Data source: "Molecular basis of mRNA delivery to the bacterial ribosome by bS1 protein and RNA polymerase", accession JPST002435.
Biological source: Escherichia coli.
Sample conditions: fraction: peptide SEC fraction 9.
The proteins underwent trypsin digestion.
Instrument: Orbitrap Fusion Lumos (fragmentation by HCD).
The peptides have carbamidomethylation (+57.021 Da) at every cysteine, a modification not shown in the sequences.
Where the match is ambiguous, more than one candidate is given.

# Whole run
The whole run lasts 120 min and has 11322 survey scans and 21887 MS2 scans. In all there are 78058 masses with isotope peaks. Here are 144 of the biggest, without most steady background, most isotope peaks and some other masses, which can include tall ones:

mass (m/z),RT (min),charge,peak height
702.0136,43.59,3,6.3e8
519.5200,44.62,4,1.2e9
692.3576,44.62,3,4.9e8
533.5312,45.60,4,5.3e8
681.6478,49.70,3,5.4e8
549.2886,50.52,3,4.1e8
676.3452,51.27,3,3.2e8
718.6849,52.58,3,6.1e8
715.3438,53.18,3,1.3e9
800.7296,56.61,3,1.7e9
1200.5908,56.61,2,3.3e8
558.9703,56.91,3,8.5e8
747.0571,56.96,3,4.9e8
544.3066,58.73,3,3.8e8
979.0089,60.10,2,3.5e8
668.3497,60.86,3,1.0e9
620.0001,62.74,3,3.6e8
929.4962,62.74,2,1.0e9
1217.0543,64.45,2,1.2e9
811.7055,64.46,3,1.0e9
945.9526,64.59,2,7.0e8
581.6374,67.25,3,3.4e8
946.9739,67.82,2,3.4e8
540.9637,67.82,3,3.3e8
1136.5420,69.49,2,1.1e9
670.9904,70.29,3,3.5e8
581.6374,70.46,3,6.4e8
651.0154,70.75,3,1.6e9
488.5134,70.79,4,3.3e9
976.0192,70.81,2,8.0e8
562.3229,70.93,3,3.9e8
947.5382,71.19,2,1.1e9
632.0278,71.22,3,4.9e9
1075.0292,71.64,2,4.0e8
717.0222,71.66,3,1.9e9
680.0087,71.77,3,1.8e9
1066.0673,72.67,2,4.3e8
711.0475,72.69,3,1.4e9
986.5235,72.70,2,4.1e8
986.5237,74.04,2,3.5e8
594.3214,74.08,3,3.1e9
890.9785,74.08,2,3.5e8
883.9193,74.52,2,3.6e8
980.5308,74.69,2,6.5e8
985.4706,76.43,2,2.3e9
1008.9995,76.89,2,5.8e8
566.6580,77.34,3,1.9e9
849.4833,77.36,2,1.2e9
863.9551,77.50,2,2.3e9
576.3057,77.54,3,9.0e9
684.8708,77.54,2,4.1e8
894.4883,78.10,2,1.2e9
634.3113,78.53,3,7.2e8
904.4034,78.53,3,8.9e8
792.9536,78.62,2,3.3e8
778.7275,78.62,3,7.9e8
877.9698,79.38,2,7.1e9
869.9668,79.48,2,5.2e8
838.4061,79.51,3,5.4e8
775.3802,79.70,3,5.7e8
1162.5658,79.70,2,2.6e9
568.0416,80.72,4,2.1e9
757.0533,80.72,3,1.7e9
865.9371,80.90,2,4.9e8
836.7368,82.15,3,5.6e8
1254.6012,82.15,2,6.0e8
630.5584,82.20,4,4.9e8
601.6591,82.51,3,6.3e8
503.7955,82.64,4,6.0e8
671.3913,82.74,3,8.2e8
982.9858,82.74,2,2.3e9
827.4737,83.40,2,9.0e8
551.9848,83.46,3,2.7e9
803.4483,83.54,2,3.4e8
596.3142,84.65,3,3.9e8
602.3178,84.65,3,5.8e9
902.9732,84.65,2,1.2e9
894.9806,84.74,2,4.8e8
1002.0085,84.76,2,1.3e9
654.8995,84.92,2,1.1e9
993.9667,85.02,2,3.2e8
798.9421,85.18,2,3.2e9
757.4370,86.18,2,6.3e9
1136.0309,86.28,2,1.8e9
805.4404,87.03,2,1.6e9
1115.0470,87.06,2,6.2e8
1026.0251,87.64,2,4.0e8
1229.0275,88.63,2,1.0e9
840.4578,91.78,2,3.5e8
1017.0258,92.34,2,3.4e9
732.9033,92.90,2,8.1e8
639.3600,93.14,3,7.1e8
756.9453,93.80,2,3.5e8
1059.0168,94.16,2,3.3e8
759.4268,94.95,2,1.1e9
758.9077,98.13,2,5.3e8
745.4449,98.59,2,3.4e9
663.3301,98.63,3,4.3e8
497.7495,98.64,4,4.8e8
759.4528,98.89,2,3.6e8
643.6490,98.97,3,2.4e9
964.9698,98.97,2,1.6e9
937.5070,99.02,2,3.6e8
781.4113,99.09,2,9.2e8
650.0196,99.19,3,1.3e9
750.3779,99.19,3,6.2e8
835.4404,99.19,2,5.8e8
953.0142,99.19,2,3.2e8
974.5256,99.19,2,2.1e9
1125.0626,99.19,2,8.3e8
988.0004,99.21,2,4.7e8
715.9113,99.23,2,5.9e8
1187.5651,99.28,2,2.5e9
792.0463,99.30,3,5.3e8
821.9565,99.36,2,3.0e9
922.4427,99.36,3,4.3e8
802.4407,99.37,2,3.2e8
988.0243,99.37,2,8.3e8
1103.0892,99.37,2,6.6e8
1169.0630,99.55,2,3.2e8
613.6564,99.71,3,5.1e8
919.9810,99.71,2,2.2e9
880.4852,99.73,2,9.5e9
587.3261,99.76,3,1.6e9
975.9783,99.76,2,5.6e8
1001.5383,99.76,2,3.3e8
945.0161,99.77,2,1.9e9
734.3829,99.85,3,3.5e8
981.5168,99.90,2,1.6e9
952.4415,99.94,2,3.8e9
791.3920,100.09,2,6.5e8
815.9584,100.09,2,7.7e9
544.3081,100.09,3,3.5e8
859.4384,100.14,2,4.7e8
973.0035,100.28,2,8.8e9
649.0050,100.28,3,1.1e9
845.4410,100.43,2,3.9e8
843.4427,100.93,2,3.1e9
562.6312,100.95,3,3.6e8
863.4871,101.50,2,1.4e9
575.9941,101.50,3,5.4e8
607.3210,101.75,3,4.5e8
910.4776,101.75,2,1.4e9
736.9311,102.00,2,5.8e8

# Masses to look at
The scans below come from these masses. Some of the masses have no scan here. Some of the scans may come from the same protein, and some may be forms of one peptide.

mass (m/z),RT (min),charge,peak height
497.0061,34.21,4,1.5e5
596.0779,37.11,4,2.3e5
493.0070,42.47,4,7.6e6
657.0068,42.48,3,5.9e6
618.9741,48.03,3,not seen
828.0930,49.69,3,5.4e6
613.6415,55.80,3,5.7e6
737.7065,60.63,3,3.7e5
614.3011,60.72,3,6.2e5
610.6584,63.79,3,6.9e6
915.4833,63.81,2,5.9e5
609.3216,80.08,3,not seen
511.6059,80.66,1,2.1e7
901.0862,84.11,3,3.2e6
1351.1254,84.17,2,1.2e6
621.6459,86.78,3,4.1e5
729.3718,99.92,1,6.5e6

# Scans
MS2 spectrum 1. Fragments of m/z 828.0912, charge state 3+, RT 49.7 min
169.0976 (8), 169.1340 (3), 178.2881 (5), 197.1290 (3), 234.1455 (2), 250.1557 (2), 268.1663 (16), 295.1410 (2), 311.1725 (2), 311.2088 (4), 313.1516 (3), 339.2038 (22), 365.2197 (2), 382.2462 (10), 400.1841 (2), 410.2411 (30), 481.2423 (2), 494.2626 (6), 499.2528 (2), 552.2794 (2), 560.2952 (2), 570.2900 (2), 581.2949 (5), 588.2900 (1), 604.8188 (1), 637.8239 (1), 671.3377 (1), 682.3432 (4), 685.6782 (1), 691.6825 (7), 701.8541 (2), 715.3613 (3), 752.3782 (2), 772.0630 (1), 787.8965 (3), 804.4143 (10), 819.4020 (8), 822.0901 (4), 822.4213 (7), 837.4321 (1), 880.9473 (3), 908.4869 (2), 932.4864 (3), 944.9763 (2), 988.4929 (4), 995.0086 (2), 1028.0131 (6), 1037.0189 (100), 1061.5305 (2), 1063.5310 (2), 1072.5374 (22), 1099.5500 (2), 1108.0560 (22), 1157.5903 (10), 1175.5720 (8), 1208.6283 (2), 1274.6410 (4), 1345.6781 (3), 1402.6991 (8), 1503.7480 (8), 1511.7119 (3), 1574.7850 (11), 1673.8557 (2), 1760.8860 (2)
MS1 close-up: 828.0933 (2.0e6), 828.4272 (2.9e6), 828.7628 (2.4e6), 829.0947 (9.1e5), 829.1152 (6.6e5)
Peptide call: APVAAPSQSVATGAVNEIHTSPYSK
Probability: 0.99
From: Sulfite reductase [NADPH] flavoprotein alpha-component (cysJ, P38038)
Peak identities:
mz,ion
169.10,b2
169.13,internal-PV-CO
197.13,internal-PV
234.15,y2
250.16,b3-H2O
268.17,b3
295.14,internal-PSQ-H2O
311.21,a4
313.15,internal-PSQ
339.20,b4
382.25,a5
400.18,internal-PSQS
410.24,b5
481.24,internal-EIHT
494.26,y4
499.25,internal-PSQSV
570.29,internal-PSQSVA
581.29,y5
588.29,y10++
637.82,y11++
682.34,y6
701.85,y13++
752.38,y14++
772.06,y23+++
787.90,y15++
804.41,y24+++
819.40,y7
822.09,precursor-H2O+++
822.42,precursor-NH3+++
837.43,y16++
880.95,y17++
908.49,b10
932.49,y8
944.98,y18++
988.49,y19++
995.01,b21++
1028.01,y20-H2O++
1037.02,y20++
1061.53,y9
1072.54,y21++
1099.55,y22-NH3++
1108.06,y22++
1157.59,y23++
1175.57,y10
1208.63,b14
1274.64,y11
1345.68,y12
1402.70,y13
1503.75,y14
1574.79,y15
1673.86,y16
1760.89,y17

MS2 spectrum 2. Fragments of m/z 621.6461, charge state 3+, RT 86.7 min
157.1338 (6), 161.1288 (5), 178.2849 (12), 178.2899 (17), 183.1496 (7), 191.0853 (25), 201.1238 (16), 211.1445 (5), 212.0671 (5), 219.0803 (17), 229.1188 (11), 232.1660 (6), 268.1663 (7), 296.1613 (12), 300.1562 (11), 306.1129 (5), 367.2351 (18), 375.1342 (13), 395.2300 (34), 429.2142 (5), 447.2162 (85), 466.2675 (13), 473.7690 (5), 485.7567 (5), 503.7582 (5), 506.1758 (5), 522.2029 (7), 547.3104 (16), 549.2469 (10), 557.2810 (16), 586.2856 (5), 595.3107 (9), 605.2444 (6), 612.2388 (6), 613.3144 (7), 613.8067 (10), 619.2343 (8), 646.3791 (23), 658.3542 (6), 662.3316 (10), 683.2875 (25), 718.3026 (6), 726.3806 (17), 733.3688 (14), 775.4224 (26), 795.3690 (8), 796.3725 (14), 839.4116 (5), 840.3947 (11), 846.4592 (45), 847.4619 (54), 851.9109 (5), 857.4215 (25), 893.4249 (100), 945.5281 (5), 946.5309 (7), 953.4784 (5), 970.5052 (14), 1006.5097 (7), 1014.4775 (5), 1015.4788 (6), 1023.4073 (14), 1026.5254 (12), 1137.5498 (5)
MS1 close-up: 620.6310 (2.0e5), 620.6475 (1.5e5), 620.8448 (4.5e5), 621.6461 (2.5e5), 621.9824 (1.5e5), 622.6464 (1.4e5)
Peptide call: DLALNQAMIPLGSCTMK
Probability: 0.90
From: Glycine dehydrogenase (decarboxylating) (gcvP, P33195)
Peak identities:
mz,ion
183.15,internal-IP-CO
201.12,a2
211.14,internal-IP
229.12,b2
268.17,internal-PLG
300.16,b3
395.23,b4-H2O
447.22,y8++
503.76,y9++
522.20,y4-NH3
683.29,y6
726.38,b7
796.37,y7
839.41,b8-H2O
840.39,b8-NH3
857.42,b8
893.42,y8
953.48,b9-NH3
970.51,b9
1006.51,y9
1137.55,y10
Another precursor seems to contribute: ALTEANGDIELAIENMR, 3+, precursor 620.65. Ions: y4 549.25, y5 662.33, y6 733.37, b10 1014.48

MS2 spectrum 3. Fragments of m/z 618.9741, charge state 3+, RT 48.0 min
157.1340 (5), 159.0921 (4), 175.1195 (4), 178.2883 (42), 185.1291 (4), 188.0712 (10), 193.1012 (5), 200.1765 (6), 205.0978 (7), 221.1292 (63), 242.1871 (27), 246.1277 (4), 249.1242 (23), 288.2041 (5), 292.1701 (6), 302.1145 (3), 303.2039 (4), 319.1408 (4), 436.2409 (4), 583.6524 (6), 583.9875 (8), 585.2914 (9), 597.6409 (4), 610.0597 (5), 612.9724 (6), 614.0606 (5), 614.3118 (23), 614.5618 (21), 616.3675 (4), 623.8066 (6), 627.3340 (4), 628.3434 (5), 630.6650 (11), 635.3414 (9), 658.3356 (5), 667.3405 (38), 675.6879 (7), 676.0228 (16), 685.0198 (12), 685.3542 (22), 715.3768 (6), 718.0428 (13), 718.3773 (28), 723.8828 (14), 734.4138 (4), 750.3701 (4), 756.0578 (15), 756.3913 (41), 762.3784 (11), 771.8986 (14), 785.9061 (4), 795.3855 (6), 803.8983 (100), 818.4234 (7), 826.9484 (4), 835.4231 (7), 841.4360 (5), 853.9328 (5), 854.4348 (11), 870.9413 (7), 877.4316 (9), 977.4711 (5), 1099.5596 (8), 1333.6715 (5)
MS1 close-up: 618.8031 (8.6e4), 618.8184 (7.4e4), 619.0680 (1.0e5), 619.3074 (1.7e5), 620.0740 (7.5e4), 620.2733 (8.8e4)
Peptide call: TFCIPHGGGGPGM[Oxidation]GPIGVK
Probability: 0.90
From: Glycine dehydrogenase (decarboxylating) (gcvP, P33195)
Peak identities:
mz,ion
221.13,a2
249.12,b2
303.20,y3
436.24,y9++
585.29,y18+++
597.64,precursor-CH4SO+++
612.97,precursor-H2O+++
635.34,y15-CH4SO++
667.34,y15++
723.88,y16++
771.90,y17-CH4SO++
795.39,y17-NH3++
803.90,y17++
877.43,y18++
1099.56,y13
1333.67,y15

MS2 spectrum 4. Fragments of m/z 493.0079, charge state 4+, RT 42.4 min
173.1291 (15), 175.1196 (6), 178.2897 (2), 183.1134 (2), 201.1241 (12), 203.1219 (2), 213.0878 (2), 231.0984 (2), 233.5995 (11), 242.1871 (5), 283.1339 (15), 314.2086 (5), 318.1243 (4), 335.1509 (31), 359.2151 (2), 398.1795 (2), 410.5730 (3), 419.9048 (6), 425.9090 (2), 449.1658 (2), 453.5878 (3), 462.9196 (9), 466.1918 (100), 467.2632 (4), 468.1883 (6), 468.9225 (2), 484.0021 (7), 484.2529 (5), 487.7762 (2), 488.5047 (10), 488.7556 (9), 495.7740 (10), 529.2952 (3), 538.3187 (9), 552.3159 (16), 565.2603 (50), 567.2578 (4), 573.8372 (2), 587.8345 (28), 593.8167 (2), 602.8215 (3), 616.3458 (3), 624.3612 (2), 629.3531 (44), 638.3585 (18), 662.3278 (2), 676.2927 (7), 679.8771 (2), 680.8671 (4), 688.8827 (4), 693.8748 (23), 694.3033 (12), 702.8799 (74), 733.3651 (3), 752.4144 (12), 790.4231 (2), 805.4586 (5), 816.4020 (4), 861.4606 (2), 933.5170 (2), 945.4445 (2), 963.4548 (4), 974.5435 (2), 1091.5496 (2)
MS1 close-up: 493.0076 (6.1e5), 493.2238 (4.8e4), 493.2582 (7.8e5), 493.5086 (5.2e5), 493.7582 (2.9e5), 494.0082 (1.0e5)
Peptide call: SLLKPEHQGLATEVMCR
Probability: 0.99
From: Selenide, water dikinase (selD, P66794)
Peak identities:
mz,ion
173.13,a2
175.12,y1
183.11,b2-H2O
201.12,b2
213.09,internal-TE-H2O
231.10,internal-TE
233.60,y3++
242.19,internal-LK
283.13,y4++
314.21,b3
318.12,y2-NH3
335.15,y2
398.18,y6++
425.91,b12+++
449.17,y3-NH3
466.19,y3
467.26,b8++
468.92,b13+++
488.50,precursor-H2O++++
488.76,precursor-NH3++++
495.77,b9++
552.32,b10++
565.26,y4
587.83,b11++
629.35,b12-H2O++
638.36,b12++
662.33,internal-PEHQGL
676.29,y5-H2O
693.87,b13-H2O++
694.30,y5
702.88,b13++
752.41,b14++
805.46,b7
933.52,b8

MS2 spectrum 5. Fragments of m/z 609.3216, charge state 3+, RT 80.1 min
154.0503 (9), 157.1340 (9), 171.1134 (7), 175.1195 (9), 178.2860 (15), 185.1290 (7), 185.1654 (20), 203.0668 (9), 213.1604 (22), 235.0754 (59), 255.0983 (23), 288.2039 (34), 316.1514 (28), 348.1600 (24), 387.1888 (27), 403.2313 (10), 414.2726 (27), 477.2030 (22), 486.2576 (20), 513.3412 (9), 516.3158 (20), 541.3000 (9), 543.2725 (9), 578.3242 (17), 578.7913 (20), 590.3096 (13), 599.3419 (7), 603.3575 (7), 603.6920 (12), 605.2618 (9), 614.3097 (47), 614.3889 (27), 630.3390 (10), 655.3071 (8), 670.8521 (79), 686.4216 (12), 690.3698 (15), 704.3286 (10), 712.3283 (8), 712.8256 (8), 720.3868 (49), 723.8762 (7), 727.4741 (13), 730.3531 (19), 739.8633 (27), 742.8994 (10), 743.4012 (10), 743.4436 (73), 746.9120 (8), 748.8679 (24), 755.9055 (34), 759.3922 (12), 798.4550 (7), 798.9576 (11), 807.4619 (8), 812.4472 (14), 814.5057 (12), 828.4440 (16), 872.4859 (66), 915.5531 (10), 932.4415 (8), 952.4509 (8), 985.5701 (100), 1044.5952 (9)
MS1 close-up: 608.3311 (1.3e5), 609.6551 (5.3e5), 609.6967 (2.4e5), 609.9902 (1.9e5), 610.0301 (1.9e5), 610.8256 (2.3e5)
Peptide call: SDLAVIAAMNHIGVAMGR
Probability: 0.99
From: HTH-type transcriptional regulator DsdC (dsdC, P46068)
Peak identities:
mz,ion
175.12,y1
203.07,b2
316.15,b3
387.19,b4
486.26,b5
543.27,y10++
578.79,y11++
590.31,y6
599.34,b6
614.31,y12++
670.85,y13++
720.39,y14++
723.88,b15-NH3++
755.91,y15++
812.45,y16++
Another precursor seems to contribute: IVLATNVAETSLTVPGIK, 3+, precursor 609.36. Ions: b2 213.16, y4 414.27, y5 513.34, y6 614.39, y7 727.47, y8 814.51, y9 915.55, y10 1044.60

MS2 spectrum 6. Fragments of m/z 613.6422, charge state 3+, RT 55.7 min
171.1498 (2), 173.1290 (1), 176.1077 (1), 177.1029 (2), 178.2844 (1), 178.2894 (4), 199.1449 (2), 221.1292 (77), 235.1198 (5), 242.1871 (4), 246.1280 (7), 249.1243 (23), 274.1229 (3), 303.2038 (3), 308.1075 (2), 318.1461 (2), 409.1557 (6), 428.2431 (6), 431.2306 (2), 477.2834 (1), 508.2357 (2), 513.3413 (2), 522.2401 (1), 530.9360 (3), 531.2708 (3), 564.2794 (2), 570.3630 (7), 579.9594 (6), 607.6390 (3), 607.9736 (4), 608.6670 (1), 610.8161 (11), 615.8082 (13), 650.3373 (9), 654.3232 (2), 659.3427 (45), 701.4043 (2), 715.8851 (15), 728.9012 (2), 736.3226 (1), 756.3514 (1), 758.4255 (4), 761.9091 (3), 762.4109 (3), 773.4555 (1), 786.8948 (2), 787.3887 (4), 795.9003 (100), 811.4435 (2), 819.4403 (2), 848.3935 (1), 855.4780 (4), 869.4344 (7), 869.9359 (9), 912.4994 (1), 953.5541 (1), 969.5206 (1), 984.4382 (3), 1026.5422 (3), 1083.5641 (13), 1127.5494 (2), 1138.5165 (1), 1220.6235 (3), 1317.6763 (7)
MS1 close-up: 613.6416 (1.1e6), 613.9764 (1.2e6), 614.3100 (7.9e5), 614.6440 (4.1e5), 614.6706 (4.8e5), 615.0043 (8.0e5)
Compared with scan 3, this peptide measures about 16.00 Da lighter. Recurring here: scan 3's b2 and y3. Shifted by that mass, divided by the ion's charge: scan 3's y9++ to 428.24, y13 to 1083.56, y15 to 1317.68, y15++ to 659.34, y16++ to 715.89.
Peptide call: TFCIPHGGGGPGMGPIGVK
Probability: 0.99
From: Glycine dehydrogenase (decarboxylating) (gcvP, P33195)
Peak identities:
mz,ion
221.13,a2
235.12,internal-PH
246.13,internal-CI-CO
249.12,b2
274.12,internal-CI
303.20,y3
308.11,internal-FC
409.16,b3
428.24,y9++
508.24,internal-CIPH
513.34,y5
522.24,b4
530.94,y17+++
531.27,y17+++ isotope
570.36,y6
579.96,y18+++
607.64,precursor-H2O+++
607.97,precursor-H2O+++ isotope
610.82,y14++
659.34,y15++
701.40,y7
715.89,y16++
756.35,b6
758.43,y8
787.39,y17-NH3++
795.90,y17++
855.48,y9
869.43,y18++
869.94,y18++ isotope
912.50,y10
969.52,y11
984.44,b10
1026.54,y12
1083.56,y13
1138.52,b12
1220.62,y14
1317.68,y15

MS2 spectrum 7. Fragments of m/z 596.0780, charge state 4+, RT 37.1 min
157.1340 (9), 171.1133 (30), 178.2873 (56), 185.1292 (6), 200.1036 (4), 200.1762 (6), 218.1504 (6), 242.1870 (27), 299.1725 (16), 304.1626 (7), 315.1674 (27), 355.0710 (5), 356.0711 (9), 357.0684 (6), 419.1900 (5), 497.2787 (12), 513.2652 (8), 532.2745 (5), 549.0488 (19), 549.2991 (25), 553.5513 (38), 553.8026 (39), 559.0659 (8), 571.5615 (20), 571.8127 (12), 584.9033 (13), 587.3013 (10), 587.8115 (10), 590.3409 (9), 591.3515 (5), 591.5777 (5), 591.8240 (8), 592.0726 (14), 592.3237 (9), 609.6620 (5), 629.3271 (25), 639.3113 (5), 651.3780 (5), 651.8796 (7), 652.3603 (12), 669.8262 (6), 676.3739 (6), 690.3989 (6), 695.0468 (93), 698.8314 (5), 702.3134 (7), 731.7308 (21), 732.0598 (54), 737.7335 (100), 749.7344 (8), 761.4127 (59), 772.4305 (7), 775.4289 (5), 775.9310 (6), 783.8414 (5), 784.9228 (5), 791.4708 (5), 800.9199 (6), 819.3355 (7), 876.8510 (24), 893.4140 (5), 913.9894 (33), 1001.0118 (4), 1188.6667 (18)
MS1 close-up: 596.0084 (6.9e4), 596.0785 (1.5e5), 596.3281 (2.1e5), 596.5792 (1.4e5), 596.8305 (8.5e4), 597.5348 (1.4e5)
Peptide call: VAQGAKPGEGGQLPGDKVTPYIAK
Probability: 0.90
From: Glutamate synthase [NADPH] large chain (gltB, P09831)
Peak identities:
mz,ion
171.11,b2
218.15,y2
299.17,b3
553.55,y22++++
553.80,y22++++ isotope
591.35,y5
591.58,precursor-H2O++++
591.82,precursor-NH3++++
592.07,precursor-NH3++++ isotope
592.32,precursor-NH3++++ 2nd isotope
609.66,y18+++
651.38,y12++
651.88,y12++ isotope
652.36,y19+++
695.05,y21+++
737.73,y22+++
761.41,y23+++
772.43,y15++
791.47,y7
913.99,y18++
1188.67,y11

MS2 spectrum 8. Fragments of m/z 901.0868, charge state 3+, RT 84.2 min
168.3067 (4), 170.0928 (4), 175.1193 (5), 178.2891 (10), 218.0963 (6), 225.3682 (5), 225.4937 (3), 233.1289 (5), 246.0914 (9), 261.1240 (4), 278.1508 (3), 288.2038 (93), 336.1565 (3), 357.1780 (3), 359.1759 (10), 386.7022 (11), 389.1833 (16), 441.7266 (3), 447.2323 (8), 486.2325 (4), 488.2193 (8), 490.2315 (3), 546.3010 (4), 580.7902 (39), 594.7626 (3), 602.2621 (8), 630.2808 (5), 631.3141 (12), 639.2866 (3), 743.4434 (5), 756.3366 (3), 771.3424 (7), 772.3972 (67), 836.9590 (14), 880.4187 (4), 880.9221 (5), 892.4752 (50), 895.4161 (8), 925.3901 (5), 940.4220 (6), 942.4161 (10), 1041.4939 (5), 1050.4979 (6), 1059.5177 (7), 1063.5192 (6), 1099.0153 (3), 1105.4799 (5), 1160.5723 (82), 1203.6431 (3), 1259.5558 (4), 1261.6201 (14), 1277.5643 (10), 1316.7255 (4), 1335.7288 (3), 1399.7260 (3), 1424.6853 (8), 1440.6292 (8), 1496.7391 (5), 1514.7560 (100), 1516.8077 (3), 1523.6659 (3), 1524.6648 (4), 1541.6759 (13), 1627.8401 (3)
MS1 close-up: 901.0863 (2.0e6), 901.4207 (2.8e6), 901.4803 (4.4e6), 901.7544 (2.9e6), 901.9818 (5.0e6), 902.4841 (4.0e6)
Peptide call: NMLENPGWYTAYTPYQPEVSQGR
Probability: 0.99
From: Glycine dehydrogenase (decarboxylating) (gcvP, P33195)
Peak identities:
mz,ion
175.12,y1
218.10,a2
233.13,internal-PY-CO
246.09,b2
261.12,internal-PY
336.16,internal-YTA
357.18,internal-LEN
359.18,b3
386.70,y7++
389.18,internal-PYQ
441.73,y8-H2O++
447.23,y4
486.23,internal-PYQP
488.22,b4
490.23,internal-TPYQ
546.30,y5
580.79,y10++
602.26,b5
631.31,y11++
756.34,b7
772.40,y7
880.42,y15++
880.92,y15++ isotope
895.42,precursor-NH3+++
925.39,b8-NH3
942.42,b8
1041.49,y18-H2O++
1050.50,y18++
1063.52,y9
1099.02,y19-NH3++
1105.48,b9
1160.57,y10
1259.56,b11-H2O
1261.62,y11
1277.56,b11
1424.69,y12
1440.63,b12
1523.67,b13-H2O
1524.66,b13-H2O isotope
1541.68,b13

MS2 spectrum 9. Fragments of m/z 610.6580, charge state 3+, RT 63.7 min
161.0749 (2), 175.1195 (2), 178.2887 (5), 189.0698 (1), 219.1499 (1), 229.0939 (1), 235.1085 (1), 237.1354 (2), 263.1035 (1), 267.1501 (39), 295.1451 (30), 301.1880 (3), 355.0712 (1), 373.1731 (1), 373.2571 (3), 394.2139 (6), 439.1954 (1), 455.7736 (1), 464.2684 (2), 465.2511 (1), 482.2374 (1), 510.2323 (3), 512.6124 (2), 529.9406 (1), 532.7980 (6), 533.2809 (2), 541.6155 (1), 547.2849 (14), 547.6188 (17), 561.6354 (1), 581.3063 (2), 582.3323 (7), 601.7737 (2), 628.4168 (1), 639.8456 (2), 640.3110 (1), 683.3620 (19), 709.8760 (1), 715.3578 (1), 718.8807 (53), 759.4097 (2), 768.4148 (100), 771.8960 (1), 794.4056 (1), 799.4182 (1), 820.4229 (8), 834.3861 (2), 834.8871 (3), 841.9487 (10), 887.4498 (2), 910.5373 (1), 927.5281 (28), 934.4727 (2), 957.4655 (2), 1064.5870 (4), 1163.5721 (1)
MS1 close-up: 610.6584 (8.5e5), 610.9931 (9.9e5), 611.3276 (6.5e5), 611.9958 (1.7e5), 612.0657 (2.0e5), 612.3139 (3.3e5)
Peptide call: FFVASDVHPQTLDVVR
Probability: 0.99
From: Glycine dehydrogenase (decarboxylating) (gcvP, P33195)
Peak identities:
mz,ion
175.12,y1
237.14,internal-VH
267.15,a2
295.15,b2
301.19,y5++
373.17,internal-VASD
373.26,y3
394.21,b3
439.20,internal-SDVH
464.27,y8++
465.25,b4
512.61,y14+++
532.80,y9++
561.64,y15+++
582.33,y10++
639.85,y11++
683.36,y12++
709.88,y13-H2O++
718.88,y13++
759.41,y14-H2O++
768.41,y14++
841.95,y15++
927.53,y8
1064.59,y9

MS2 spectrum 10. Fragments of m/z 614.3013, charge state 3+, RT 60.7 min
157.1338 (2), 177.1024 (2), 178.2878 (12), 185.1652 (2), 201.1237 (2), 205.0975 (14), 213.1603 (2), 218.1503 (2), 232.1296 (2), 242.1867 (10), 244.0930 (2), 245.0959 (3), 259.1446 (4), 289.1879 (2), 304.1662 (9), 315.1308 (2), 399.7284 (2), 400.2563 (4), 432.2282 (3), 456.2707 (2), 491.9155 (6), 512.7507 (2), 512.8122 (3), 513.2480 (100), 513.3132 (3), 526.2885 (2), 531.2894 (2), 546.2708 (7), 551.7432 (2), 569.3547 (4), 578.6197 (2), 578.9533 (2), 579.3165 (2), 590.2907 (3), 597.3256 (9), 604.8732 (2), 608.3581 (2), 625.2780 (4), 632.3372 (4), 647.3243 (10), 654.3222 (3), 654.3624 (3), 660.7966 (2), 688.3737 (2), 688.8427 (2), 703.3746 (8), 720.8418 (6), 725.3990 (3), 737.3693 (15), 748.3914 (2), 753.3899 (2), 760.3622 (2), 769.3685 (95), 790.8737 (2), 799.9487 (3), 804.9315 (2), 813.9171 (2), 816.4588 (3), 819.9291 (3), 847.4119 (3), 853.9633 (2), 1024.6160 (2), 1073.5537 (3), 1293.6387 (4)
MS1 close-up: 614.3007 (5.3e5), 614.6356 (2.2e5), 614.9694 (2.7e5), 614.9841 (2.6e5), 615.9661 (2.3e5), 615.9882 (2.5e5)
Peptide call: FGVPM[Oxidation]GYGGPHAAFFAAK
Probability: 0.99
From: Glycine dehydrogenase (decarboxylating) (gcvP, P33195)
Peak identities:
mz,ion
177.10,a2
201.12,y2-NH3
205.10,b2
218.15,y2
289.19,y3
304.17,b3
513.25,y15+++
546.27,y16+++
647.32,y13++
654.36,y6
688.84,y14-CH4SO++
720.84,y14++
725.40,y7
737.37,y15-CH4SO++
769.37,y15++
847.41,y17++
1073.55,y11
1293.64,y13

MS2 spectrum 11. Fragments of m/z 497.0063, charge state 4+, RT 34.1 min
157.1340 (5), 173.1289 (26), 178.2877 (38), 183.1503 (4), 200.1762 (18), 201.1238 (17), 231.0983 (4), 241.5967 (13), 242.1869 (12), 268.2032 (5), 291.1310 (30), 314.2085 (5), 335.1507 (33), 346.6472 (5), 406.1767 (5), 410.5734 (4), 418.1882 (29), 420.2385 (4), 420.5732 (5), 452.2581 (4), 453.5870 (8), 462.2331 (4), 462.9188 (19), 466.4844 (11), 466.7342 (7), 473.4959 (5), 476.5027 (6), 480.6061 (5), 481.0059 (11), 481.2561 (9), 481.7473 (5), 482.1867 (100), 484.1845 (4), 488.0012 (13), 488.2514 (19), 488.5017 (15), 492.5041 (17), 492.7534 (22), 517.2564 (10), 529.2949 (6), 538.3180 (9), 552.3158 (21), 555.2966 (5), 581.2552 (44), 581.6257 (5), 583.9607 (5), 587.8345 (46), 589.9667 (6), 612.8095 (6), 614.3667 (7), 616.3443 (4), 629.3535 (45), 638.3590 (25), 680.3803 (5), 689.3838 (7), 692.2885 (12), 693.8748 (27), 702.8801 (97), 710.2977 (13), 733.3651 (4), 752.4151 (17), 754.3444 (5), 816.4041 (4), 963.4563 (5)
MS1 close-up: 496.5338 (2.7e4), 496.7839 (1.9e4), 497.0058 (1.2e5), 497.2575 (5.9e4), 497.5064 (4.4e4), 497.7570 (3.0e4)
Compared with scan 4, the neutral mass is about 15.99 Da heavier. The peaks in common include scan 4's b2, b3, b10++, b11++, b12++, b13++, b14++ and y2. Shifted by that mass, divided by the ion's charge: that scan's y3 to 482.19, y3++ to 241.60, y4 to 581.26, y4++ to 291.13, y5 to 710.30.
Peptide call: SLLKPEHQGLATEVM[Oxidation]CR
Probability: 0.99
From: Selenide, water dikinase (selD, P66794)
Peak identities:
mz,ion
173.13,a2
201.12,b2
231.10,internal-TE
241.60,y3++
242.19,internal-LK
291.13,y4++
314.21,b3
335.15,y2
346.65,y5-H2O++
406.18,y6++
418.19,y3-CH4SO
481.01,precursor-CH4SO++++
481.26,precursor-CH4SO++++ isotope
482.19,y3
492.50,precursor-H2O++++
492.75,precursor-NH3++++
517.26,y4-CH4SO
552.32,b10++
581.26,y4
587.83,b11++
629.35,b12-H2O++
638.36,b12++
692.29,y5-H2O
693.87,b13-H2O++
702.88,b13++
710.30,y5
752.42,b14++

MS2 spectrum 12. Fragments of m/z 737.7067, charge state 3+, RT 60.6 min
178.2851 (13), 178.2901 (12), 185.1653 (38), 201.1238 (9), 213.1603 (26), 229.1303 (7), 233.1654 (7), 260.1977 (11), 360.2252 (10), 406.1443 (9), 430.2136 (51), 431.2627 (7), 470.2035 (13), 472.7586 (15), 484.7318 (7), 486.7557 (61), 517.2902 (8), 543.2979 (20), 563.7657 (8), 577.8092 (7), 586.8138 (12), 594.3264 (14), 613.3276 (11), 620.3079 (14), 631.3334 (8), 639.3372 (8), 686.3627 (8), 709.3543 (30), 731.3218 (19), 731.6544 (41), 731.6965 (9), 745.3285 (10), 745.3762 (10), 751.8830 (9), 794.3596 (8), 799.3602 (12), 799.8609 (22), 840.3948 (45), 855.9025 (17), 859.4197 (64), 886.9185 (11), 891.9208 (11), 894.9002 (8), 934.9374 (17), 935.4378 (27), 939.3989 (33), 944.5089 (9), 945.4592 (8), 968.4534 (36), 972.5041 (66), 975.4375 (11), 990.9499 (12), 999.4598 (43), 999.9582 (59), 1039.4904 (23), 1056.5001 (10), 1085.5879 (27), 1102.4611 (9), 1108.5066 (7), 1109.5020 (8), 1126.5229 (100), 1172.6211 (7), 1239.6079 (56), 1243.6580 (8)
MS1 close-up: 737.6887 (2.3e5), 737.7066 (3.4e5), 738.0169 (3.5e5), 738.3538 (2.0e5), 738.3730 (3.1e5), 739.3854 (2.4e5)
Peptide call: RFNVNNNIISAQMDYAGGVK
Probability: 0.99
From: Methionine import ATP-binding protein MetN (metN, P63356)
Peak identities:
mz,ion
201.12,internal-IS
360.23,y4
430.21,b7++
431.26,y5
484.73,y9++
486.76,b8++
517.29,b4
543.30,b9++
563.77,y11++
577.81,b10-H2O++
586.81,b10++
594.33,y6
613.33,b5-H2O
620.31,y12++
631.33,b5
686.36,b12++
709.35,y7
731.70,precursor-H2O+++
745.38,b6
751.88,b13++
840.39,y8
859.42,b7
944.51,a8
945.46,y18-H2O++
968.45,y9
972.50,b8
1039.49,y10
1085.59,b9
1108.51,y11-H2O
1109.50,y11-NH3
1126.52,y11
1172.62,b10
1239.61,y12
1243.66,b11

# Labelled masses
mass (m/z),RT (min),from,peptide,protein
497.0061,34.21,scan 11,SLLKPEHQGLATEVM[Oxidation]CR,selD
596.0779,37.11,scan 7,VAQGAKPGEGGQLPGDKVTPYIAK,gltB
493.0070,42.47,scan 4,SLLKPEHQGLATEVMCR,selD
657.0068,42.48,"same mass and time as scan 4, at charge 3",SLLKPEHQGLATEVMCR,selD
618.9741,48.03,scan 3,TFCIPHGGGGPGM[Oxidation]GPIGVK,gcvP
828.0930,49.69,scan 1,APVAAPSQSVATGAVNEIHTSPYSK,cysJ
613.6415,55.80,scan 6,TFCIPHGGGGPGMGPIGVK,gcvP
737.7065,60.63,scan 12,RFNVNNNIISAQMDYAGGVK,metN
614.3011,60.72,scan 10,FGVPM[Oxidation]GYGGPHAAFFAAK,gcvP
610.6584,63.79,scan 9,FFVASDVHPQTLDVVR,gcvP
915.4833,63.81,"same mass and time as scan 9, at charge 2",FFVASDVHPQTLDVVR,gcvP
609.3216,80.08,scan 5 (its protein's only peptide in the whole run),SDLAVIAAMNHIGVAMGR,dsdC (rests on one peptide)
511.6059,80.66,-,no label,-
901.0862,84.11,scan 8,NMLENPGWYTAYTPYQPEVSQGR,gcvP
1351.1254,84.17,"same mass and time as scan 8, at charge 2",NMLENPGWYTAYTPYQPEVSQGR,gcvP
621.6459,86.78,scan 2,DLALNQAMIPLGSCTMK,gcvP
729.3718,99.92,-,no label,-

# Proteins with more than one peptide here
- Scans 2, 3, 6, 8, 9 and 10: 5 peptides of Glycine dehydrogenase (decarboxylating) (gcvP, P33195). These scans cover residues 101-123, 173-188, 273-290, 499-515 and 709-727 of its 957 residues.